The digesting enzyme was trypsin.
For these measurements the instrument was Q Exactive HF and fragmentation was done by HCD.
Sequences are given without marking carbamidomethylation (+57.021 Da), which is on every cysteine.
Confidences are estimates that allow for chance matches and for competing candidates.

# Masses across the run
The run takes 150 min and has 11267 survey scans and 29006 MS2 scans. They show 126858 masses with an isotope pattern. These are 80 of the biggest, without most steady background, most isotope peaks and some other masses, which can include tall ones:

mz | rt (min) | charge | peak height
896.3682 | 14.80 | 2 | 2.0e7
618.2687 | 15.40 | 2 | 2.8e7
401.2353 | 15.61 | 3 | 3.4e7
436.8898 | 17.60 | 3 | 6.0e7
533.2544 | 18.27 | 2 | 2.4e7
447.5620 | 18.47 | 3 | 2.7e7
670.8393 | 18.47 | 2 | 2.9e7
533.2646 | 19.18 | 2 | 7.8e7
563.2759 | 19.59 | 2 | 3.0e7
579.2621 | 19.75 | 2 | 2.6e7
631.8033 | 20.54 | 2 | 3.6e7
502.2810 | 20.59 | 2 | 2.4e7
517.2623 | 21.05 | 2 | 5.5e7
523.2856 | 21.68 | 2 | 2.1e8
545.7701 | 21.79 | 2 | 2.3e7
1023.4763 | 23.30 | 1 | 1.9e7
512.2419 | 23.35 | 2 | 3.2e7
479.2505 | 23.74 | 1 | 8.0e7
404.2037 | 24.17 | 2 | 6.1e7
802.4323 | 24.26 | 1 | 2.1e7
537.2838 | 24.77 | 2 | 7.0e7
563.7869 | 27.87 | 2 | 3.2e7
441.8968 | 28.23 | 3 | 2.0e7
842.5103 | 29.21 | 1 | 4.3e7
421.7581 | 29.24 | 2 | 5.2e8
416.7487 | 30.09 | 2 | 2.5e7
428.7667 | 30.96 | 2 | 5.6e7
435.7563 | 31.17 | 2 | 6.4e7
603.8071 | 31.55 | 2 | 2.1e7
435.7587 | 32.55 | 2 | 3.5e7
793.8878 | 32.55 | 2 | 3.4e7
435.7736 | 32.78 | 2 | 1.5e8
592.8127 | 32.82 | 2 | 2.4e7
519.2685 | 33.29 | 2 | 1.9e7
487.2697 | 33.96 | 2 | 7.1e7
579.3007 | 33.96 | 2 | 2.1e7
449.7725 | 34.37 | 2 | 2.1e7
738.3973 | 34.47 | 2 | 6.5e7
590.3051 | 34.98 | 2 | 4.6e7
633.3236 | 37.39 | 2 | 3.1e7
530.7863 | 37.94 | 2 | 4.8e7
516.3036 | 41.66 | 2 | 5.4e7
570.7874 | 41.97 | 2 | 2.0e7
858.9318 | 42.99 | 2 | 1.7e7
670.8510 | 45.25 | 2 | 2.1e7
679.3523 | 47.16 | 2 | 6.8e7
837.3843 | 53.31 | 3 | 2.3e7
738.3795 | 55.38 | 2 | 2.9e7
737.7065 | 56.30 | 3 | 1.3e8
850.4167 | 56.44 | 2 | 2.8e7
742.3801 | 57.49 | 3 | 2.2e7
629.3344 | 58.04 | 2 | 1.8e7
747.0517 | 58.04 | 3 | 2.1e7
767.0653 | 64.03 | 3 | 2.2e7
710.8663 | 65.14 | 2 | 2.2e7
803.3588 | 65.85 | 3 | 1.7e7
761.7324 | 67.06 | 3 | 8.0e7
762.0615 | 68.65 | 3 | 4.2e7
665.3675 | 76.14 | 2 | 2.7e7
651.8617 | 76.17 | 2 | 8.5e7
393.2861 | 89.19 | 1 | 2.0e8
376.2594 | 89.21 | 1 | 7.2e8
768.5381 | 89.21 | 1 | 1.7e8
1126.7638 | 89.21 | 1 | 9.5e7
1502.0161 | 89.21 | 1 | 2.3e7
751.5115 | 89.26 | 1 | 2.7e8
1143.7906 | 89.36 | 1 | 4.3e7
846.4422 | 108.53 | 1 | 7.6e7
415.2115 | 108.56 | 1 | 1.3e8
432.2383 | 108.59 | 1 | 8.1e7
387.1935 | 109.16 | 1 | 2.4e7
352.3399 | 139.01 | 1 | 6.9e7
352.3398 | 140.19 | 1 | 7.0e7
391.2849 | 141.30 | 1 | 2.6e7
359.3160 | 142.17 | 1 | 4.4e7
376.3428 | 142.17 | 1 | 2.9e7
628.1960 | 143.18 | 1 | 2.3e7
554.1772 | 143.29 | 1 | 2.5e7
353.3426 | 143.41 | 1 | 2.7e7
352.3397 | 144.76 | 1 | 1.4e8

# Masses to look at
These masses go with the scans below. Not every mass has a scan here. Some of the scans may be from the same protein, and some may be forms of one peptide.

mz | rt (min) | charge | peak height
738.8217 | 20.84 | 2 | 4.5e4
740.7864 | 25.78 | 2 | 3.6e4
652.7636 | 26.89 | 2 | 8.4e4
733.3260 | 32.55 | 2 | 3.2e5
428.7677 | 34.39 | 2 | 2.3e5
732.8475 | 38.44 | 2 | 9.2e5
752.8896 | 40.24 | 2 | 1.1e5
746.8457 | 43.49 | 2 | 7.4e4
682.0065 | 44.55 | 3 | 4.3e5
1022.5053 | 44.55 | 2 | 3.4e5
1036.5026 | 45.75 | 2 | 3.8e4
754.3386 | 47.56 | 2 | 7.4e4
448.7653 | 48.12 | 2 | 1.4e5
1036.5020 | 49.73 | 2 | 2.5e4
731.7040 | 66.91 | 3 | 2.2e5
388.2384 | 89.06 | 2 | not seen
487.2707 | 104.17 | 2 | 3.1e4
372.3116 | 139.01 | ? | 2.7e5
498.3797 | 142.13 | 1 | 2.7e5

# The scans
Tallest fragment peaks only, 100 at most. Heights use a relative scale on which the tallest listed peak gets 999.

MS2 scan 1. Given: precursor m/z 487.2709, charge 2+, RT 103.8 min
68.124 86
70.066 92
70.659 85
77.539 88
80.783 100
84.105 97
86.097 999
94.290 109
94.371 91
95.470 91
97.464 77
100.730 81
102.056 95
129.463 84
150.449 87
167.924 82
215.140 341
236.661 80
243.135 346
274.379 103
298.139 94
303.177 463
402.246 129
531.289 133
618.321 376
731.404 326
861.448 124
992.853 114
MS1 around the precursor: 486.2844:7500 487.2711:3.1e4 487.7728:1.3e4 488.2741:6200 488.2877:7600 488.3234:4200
Fragment ions: 86.10 [Imm-L/I], 102.06 [Imm-E], 215.14 [a2], 243.14 [b2], 402.25 [y3], 531.29 [y4], 618.32 [y5], 731.40 [y6]
Candidates:
1) IEISELNR (confidence 85%)

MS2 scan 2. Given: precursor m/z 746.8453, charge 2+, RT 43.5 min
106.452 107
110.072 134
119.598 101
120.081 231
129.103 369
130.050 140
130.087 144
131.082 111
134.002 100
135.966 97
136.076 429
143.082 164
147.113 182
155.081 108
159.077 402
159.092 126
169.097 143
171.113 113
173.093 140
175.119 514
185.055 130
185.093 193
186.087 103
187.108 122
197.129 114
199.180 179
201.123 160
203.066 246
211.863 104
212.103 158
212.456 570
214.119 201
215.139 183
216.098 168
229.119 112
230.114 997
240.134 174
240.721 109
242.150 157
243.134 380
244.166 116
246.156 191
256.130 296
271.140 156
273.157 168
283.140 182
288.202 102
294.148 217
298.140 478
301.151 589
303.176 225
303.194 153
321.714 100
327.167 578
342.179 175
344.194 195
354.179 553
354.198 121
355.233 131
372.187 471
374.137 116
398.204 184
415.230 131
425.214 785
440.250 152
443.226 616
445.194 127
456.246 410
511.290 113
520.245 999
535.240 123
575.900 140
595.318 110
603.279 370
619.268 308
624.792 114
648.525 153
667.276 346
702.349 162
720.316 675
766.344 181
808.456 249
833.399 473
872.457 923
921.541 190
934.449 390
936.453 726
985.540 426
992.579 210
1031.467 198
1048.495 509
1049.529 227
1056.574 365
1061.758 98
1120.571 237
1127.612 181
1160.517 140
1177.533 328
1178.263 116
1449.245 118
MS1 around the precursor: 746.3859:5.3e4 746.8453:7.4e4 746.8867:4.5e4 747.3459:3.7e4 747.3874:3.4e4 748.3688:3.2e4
Fragment ions: 175.12 [y1], 185.06 [b2-H2O], 203.07 [b2], 246.16 [y2], 298.14 [b3-H2O], 445.19 [b4], 619.27 [y5], 720.32 [y6], 833.40 [y7], 934.45 [y8], 1031.47 [y9-NH3], 1048.50 [y9], 1160.52 [y10-NH3], 1177.53 [y10]
Candidates:
1) DSLENTLTES[+27.9949]EAR (confidence 85%)

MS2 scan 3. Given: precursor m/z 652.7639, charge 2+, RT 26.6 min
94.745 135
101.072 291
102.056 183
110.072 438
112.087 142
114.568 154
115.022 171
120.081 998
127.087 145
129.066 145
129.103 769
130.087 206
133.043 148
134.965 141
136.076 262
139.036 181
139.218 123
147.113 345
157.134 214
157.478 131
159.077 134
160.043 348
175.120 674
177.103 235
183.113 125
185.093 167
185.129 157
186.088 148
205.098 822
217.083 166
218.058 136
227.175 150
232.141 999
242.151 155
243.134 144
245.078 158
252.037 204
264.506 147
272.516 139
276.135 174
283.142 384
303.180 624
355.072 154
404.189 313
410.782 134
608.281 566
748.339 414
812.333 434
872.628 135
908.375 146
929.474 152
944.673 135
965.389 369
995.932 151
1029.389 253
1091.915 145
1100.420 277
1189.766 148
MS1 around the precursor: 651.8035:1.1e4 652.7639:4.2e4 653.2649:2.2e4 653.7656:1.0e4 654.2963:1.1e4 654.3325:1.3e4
Fragment ions: 112.09 [Imm-R-NH3], 120.08 [Imm-F], 133.04 [Imm-C(cam)], 175.12 [y1], 177.10 [a2], 186.09 [int. GAG], 205.10 [b2], 232.14 [y2], 276.14 [b3], 404.19 [y4], 608.28 [y6], 748.34 [y8-CH4SO], 812.33 [y8], 908.38 [y9-CH4SO], 965.39 [y10-CH4SO], 1029.39 [y10], 1100.42 [y11]
Candidates:
1) FGAGCGM[+15.9949]GFGDGR (confidence 99%)

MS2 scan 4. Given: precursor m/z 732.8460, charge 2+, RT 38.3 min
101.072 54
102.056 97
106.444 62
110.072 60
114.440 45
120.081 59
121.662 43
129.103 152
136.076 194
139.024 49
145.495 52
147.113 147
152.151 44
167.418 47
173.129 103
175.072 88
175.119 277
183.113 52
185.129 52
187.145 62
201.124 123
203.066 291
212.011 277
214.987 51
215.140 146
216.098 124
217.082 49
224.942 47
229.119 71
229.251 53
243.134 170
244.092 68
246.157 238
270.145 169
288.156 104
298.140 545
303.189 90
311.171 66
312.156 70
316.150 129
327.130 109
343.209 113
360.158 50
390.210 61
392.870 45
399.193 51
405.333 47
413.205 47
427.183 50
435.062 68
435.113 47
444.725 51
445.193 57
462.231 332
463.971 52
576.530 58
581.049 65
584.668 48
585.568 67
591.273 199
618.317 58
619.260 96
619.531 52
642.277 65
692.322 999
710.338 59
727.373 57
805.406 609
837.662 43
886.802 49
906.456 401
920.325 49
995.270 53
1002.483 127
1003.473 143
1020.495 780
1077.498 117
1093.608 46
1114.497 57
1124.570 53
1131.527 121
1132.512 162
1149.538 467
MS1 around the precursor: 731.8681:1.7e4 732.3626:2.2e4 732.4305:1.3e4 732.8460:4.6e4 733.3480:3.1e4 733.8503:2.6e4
Against scan 2, this peptide measures about 28.00 Da lighter. The peaks in common include that scan's b2, b4, y1 and y2. Moved by the same mass: that scan's y5 to 591.27, y6 to 692.32, y7 to 805.41, y8 to 906.46, y9 to 1020.50.
Fragment ions: 102.06 [Imm-E], 173.13 [int. SL-CO], 175.07 [a2], 175.12 [y1], 183.11 [int. SL-H2O], 187.15 [int. TL-CO], 201.12 [int. SL], 203.07 [b2], 215.14 [int. TL], 216.10 [int. NT], 217.08 [int. ES], 243.13 [int. LE], 244.09 [int. EN], 246.16 [y2], 288.16 [a3], 298.14 [b3-H2O], 316.15 [b3], 427.18 [b4-H2O], 444.73 [y8-H2O^2+], 445.19 [b4], 462.23 [y4], 591.27 [y5], 642.28 [b6-H2O], 692.32 [y6], 805.41 [y7], 906.46 [y8], 1002.48 [y9-H2O], 1020.50 [y9], 1131.53 [y10-H2O], 1132.51 [y10-NH3], 1149.54 [y10]
Candidates:
1) DSLENTLTESEAR (confidence 99%)

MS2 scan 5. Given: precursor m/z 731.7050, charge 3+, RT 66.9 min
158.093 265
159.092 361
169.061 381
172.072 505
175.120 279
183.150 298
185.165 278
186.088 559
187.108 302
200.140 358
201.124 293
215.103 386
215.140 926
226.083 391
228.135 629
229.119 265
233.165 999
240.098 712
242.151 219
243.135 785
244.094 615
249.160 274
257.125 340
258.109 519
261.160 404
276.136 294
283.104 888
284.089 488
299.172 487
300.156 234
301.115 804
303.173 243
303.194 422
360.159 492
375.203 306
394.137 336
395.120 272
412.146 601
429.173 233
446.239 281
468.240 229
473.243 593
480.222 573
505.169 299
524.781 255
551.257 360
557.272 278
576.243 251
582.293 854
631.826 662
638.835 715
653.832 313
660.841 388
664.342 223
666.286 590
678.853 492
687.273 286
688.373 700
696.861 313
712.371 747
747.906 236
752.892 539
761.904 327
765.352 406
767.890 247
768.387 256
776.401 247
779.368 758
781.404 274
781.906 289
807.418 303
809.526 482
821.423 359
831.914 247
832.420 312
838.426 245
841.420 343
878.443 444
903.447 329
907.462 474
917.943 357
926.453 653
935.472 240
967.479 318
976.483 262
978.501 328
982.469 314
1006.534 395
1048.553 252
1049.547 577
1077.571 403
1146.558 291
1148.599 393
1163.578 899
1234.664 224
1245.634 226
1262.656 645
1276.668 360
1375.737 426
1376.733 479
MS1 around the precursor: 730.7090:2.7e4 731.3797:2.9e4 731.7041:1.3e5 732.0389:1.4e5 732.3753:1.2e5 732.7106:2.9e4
Fragment ions: 158.09 [y1-NH3], 175.12 [y1], 468.24 [b8^2+], 524.78 [b9^2+], 821.42 [y14^2+], 878.44 [b7], 926.45 [b16-H2O^2+], 935.47 [b8], 1048.55 [b9], 1049.55 [b9 iso1]
Candidates:
1) MRDFKVTGLTEGLEYEFR picked at isotope +2 (confidence 25%)

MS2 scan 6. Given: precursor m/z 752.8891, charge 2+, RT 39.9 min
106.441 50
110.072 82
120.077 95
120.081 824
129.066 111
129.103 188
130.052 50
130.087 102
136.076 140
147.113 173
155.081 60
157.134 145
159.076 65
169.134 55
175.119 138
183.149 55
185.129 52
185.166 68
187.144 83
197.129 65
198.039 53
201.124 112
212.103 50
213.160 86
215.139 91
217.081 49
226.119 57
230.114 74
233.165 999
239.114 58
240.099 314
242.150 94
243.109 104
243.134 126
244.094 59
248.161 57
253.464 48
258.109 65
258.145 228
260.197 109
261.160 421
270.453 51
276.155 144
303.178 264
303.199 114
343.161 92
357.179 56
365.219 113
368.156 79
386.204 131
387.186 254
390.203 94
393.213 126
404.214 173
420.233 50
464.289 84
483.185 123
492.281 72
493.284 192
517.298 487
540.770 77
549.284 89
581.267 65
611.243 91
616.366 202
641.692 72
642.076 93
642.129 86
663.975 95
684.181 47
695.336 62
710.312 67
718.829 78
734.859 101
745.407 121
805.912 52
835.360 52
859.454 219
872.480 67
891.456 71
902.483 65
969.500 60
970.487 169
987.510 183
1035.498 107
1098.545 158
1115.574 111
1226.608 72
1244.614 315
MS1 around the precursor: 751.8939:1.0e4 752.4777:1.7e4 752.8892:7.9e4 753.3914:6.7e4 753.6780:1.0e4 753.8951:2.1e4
Fragment ions: 120.08 [Imm-F], 129.10 [y1-H2O], 130.09 [y1-NH3], 147.11 [y1], 185.17 [int. VL-CO], 213.16 [int. VL], 215.14 [int. LE-CO], 230.11 [int. EQ-CO], 233.17 [a2], 240.10 [int. EQ-H2O], 243.11 [int. QN], 243.13 [int. LE], 258.11 [int. EQ], 258.15 [y2-H2O], 261.16 [b2], 276.16 [y2], 387.19 [y3-H2O], 390.20 [b3], 549.28 [y9-H2O^2+], 745.41 [y6], 859.45 [y7], 969.50 [y8-H2O], 970.49 [y8-NH3], 987.51 [y8], 1098.55 [y9-NH3], 1115.57 [y9], 1226.61 [y10-H2O], 1244.61 [y10]
Candidates:
1) FLEQQNQVLET[+27.9949]K (confidence 90%)

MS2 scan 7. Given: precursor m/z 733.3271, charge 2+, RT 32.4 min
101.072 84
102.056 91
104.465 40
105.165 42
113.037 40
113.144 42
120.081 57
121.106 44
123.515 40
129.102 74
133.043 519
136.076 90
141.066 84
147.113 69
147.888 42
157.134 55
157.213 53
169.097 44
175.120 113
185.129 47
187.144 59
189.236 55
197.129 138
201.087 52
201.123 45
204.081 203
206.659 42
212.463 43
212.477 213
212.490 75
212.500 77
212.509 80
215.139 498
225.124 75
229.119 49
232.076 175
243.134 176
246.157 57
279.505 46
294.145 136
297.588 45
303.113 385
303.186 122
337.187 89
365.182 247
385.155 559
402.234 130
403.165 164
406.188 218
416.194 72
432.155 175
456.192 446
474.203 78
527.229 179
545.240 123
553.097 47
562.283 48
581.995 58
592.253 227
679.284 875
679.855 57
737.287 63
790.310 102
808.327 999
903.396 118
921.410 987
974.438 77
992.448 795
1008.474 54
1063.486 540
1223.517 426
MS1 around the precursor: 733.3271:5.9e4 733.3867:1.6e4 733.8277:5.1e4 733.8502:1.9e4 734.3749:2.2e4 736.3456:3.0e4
Fragment ions: 101.07 [Imm-Q], 102.06 [Imm-E], 175.12 [y1], 246.16 [y2], 385.16 [b4-H2O], 403.17 [b4], 456.19 [b5-H2O], 474.20 [b5], 527.23 [b6-H2O], 545.24 [b6], 903.40 [y8-H2O], 921.41 [y8], 974.44 [y9-H2O], 992.45 [y9], 1063.49 [y10]
Candidates:
1) [+42.0106]-M[+15.9949]AAAAAMAEQESAR (confidence 90%)

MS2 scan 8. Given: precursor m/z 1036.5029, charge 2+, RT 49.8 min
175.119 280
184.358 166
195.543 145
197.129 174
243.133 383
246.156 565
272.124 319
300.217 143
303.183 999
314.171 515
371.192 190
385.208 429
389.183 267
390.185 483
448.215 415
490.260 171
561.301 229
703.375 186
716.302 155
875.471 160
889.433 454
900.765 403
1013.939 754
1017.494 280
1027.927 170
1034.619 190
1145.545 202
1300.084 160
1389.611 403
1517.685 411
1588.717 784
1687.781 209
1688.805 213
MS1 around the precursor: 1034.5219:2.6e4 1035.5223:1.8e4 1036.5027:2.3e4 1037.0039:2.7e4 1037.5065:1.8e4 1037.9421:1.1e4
Fragment ions: 175.12 [y1], 243.13 [b2], 246.16 [y2], 272.12 [int. EAA], 314.17 [b3], 371.19 [int. EAAV], 385.21 [b4], 448.22 [y4], 561.30 [y5], 703.38 [y7], 889.43 [y9], 1017.49 [y10], 1145.55 [y11], 1389.61 [y13], 1517.69 [y14], 1588.72 [y15], 1687.78 [y16]
Candidates:
1) LEAAVAQS[+27.9949]EQQGEAALSDAR (confidence 90%)

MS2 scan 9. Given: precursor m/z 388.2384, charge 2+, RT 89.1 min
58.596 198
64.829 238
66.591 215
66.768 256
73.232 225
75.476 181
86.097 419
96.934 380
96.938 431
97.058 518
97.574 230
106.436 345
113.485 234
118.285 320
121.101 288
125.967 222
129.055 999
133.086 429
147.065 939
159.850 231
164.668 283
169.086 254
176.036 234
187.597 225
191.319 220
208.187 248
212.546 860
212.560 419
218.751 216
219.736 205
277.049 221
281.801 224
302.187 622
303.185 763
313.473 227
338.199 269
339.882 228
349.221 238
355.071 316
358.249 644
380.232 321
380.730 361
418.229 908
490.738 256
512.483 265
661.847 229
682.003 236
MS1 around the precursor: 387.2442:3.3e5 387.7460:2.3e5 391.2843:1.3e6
Fragment ions: 358.25 [b3], 418.23 [y4]
Candidates:
1) KKTEAAK (confidence 55%)

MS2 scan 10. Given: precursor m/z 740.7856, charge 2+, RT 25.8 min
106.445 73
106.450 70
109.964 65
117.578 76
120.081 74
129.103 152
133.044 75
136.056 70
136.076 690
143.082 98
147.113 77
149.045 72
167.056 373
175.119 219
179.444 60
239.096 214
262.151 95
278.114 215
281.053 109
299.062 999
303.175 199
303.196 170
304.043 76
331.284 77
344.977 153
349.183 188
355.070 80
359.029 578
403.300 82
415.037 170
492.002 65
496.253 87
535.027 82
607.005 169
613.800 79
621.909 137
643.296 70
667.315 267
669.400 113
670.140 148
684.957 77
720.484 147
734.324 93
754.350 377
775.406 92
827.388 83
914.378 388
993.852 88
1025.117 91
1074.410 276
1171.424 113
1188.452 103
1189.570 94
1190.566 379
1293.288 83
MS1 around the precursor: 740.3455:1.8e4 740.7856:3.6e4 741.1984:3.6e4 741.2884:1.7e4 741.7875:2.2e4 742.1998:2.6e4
Fragment ions: 120.08 [Imm-F], 133.04 [Imm-C(cam)], 136.08 [Imm-Y], 175.12 [y1], 262.15 [y2], 349.18 [y3], 496.25 [y4], 667.32 [y6], 754.35 [y7], 914.38 [y8], 1074.41 [y9], 1171.42 [y10-NH3], 1188.45 [y10]
Candidates:
1) [+42.0106]-SYNCCSGNFSSR (confidence 99%)

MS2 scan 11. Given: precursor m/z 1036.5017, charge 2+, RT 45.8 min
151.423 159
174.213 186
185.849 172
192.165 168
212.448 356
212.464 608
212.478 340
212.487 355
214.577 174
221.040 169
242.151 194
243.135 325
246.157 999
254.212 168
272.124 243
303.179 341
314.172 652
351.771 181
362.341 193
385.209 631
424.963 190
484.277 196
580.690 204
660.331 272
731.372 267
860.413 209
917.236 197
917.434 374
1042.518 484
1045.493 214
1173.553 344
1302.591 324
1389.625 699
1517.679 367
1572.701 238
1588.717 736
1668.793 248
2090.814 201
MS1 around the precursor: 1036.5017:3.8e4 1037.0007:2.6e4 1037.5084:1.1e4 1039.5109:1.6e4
The same precursor as scan 8, but 4 min earlier. A modification may sit on another residue here, which would move the fragments between the two sites. Recurring here: scan 8's b2, b3, b4, y2, y13, y14 and y15.
Fragment ions: 242.15 [int. AAV], 243.14 [b2], 246.16 [y2], 272.12 [int. EAA], 314.17 [b3], 385.21 [b4], 484.28 [b5], 660.33 [y6], 731.37 [y7], 860.41 [y8], 917.43 [y9], 1045.49 [y10], 1173.55 [y11], 1302.59 [y12], 1389.63 [y13], 1517.68 [y14], 1588.72 [y15]
Candidates:
1) LEAAVAQSEQQGEAALS[+27.9949]DAR (confidence 85%)

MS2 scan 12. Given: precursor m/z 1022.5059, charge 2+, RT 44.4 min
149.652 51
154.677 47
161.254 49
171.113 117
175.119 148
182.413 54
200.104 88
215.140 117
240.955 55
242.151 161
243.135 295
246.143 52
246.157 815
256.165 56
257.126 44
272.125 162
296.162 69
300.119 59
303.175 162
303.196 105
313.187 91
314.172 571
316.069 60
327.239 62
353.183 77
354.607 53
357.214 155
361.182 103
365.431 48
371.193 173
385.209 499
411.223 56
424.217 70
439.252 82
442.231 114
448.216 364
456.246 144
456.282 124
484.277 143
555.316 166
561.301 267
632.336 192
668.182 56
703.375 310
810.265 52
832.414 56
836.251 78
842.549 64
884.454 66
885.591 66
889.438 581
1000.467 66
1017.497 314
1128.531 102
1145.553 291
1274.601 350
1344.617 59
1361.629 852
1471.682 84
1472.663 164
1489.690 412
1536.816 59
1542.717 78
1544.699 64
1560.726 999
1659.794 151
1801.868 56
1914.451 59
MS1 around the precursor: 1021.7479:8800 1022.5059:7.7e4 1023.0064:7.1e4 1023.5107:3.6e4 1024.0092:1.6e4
Relative to scan 11, this peptide measures about 27.99 Da lighter. Recurring here: scan 11's b2, b3, b4, b5 and y2. Shifted by that mass: scan 11's y6 to 632.34, y7 to 703.38, y8 to 832.41, y9 to 889.44, y10 to 1017.50.
Fragment ions: 171.11 [int. AV], 175.12 [y1], 200.10 [int. AQ], 215.14 [a2], 242.15 [int. AAV], 243.14 [b2], 246.16 [y2], 256.17 [int. AAL], 257.13 [int. QQ], 272.13 [int. EAA], 296.16 [b3-H2O], 313.19 [int. AAVA], 314.17 [b3], 357.21 [a4], 361.18 [y3], 371.19 [int. EAAV], 385.21 [b4], 448.22 [y4], 456.28 [a5], 484.28 [b5], 555.32 [b6], 561.30 [y5], 632.34 [y6], 703.38 [y7], 832.41 [y8], 889.44 [y9], 1000.47 [y10-NH3], 1017.50 [y10], 1128.53 [y11-NH3], 1145.55 [y11], 1274.60 [y12], 1361.63 [y13], 1471.68 [y14-H2O], 1472.66 [y14-NH3], 1489.69 [y14], 1542.72 [y15-H2O], 1560.73 [y15], 1659.79 [y16], 1801.87 [y18]
Candidates:
1) LEAAVAQSEQQGEAALSDAR (confidence 99%)

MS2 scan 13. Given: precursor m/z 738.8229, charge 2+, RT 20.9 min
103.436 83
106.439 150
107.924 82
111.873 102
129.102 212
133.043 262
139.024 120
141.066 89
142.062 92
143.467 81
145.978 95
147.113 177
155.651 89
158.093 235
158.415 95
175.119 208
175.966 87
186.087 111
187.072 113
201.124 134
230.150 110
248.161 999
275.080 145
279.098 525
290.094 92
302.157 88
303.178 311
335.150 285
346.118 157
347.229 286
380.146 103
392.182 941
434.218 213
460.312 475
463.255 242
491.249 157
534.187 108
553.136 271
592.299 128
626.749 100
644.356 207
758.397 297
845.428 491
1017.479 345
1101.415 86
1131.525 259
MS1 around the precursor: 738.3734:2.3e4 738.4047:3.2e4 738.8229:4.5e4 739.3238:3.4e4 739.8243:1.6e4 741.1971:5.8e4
Fragment ions: 133.04 [Imm-C(cam)], 158.09 [a2], 175.12 [y1], 186.09 [b2], 335.15 [y2], 346.12 [b3], 434.22 [y3], 644.36 [y5], 758.40 [y7], 845.43 [y8], 1017.48 [y10], 1131.53 [y11]
Candidates:
1) NACNGDSGGPLVCR (confidence 99%)

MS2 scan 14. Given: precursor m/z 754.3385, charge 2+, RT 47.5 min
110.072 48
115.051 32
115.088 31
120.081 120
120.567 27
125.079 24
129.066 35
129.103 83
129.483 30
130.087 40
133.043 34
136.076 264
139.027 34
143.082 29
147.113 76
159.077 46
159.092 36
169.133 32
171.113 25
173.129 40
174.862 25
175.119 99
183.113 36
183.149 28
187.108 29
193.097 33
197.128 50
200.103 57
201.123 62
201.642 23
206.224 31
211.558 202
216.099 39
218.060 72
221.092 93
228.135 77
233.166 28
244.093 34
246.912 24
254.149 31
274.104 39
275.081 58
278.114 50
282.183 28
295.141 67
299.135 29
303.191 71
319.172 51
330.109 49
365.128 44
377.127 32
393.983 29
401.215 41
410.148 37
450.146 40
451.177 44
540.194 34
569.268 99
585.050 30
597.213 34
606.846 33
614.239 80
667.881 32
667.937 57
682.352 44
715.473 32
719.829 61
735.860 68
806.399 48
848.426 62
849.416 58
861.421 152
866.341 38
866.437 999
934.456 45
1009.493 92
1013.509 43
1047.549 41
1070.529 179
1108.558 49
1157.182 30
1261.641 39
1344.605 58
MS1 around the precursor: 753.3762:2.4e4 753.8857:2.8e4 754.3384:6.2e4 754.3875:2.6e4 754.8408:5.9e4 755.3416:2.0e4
Fragment ions: 115.05 [int. GG], 120.08 [Imm-F], 133.04 [Imm-C(cam)], 136.08 [Imm-Y], 173.13 [int. SL-CO], 175.12 [y1], 183.11 [int. SL-H2O], 193.10 [a2], 201.12 [int. SL], 218.06 [int. GC], 221.09 [b2], 275.08 [int. GGC], 278.11 [b3], 319.17 [y3], 365.13 [int. CGF], 569.27 [y5], 682.35 [y6], 848.43 [y8-H2O], 849.42 [y8-NH3], 866.44 [y8], 1013.51 [y9], 1070.53 [y10], 1344.61 [y13]
Candidates:
1) YGGCGFPSLSYGSR (confidence 99%)

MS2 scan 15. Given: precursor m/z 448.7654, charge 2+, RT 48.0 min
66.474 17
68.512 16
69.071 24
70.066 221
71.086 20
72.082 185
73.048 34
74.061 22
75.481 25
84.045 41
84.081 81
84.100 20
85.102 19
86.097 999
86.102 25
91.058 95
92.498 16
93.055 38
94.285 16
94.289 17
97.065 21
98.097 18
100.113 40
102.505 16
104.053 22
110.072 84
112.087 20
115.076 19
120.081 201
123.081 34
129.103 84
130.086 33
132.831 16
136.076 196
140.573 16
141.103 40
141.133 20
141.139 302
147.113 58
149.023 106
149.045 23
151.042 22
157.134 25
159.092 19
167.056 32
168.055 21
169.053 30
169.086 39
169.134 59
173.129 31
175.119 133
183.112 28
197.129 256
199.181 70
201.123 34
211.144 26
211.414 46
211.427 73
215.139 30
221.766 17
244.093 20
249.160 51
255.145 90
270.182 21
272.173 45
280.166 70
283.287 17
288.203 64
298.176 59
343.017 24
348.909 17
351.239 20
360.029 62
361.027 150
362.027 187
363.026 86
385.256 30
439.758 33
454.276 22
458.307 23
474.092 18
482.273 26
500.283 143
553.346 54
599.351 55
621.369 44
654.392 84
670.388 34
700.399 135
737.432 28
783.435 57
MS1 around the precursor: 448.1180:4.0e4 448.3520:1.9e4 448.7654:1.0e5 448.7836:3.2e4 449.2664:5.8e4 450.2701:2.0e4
Fragment ions: 70.07 [Imm-P], 72.08 [Imm-V], 86.10 [Imm-L/I], 112.09 [Imm-R-NH3], 173.13 [a2], 175.12 [y1], 183.11 [b2-H2O], 201.12 [b2], 255.15 [y2-NH3], 270.18 [a3], 272.17 [y2], 280.17 [b3-H2O], 298.18 [b3], 439.76 [precursor-H2O^2+], 482.27 [y4-H2O], 500.28 [y4], 599.35 [y5], 783.44 [y7]
Candidates:
1) LSPVIS[+27.9949]PR (confidence 85%)

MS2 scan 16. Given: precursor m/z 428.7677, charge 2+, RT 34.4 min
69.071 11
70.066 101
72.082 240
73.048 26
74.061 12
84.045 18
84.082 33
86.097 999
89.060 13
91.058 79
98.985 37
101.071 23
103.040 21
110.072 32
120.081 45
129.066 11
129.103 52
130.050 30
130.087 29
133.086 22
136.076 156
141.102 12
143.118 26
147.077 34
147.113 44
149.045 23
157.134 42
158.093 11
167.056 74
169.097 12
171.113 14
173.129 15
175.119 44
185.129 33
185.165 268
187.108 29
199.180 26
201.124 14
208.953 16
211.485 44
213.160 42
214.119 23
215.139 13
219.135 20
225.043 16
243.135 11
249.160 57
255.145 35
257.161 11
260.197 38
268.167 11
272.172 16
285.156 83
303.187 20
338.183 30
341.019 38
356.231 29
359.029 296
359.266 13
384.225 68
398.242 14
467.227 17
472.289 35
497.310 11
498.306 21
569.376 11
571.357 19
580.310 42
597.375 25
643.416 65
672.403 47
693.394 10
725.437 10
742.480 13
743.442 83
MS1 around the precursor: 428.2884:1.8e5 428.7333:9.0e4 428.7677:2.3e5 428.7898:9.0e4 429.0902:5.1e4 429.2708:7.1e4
Fragment ions: 72.08 [Imm-V], 84.08 [Imm-K-NH3], 86.10 [Imm-L/I], 129.10 [y1-H2O], 130.09 [y1-NH3], 147.11 [y1], 260.20 [y2], 356.23 [a3], 384.23 [b3], 580.31 [b5-NH3], 693.39 [b6-NH3], 743.44 [y6]
Candidates:
1) LK[+27.9949]NVNIK (confidence 35%)
2) [+27.9949]-LKNVNIK (confidence 5%)

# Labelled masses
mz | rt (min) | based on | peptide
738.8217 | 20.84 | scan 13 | NACNGDSGGPLVCR
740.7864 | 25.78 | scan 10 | [+42.0106]-SYNCCSGNFSSR
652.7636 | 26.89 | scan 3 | FGAGCGM[+15.9949]GFGDGR
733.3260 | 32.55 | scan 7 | [+42.0106]-M[+15.9949]AAAAAMAEQESAR
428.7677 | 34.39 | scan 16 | LK[+27.9949]NVNIK (only a guess)
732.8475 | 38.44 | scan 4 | DSLENTLTESEAR
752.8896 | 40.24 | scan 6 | FLEQQNQVLET[+27.9949]K
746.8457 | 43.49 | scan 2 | DSLENTLTES[+27.9949]EAR
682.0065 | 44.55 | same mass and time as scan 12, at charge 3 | LEAAVAQSEQQGEAALSDAR
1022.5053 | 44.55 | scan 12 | LEAAVAQSEQQGEAALSDAR
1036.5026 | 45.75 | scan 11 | LEAAVAQSEQQGEAALS[+27.9949]DAR
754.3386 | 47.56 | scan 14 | YGGCGFPSLSYGSR
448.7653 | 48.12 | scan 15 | LSPVIS[+27.9949]PR
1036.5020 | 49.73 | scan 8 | LEAAVAQS[+27.9949]EQQGEAALSDAR
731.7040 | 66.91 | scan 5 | MRDFKVTGLTEGLEYEFR picked at isotope +2 (only a guess)
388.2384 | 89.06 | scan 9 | KKTEAAK (uncertain)
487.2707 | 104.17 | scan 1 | IEISELNR
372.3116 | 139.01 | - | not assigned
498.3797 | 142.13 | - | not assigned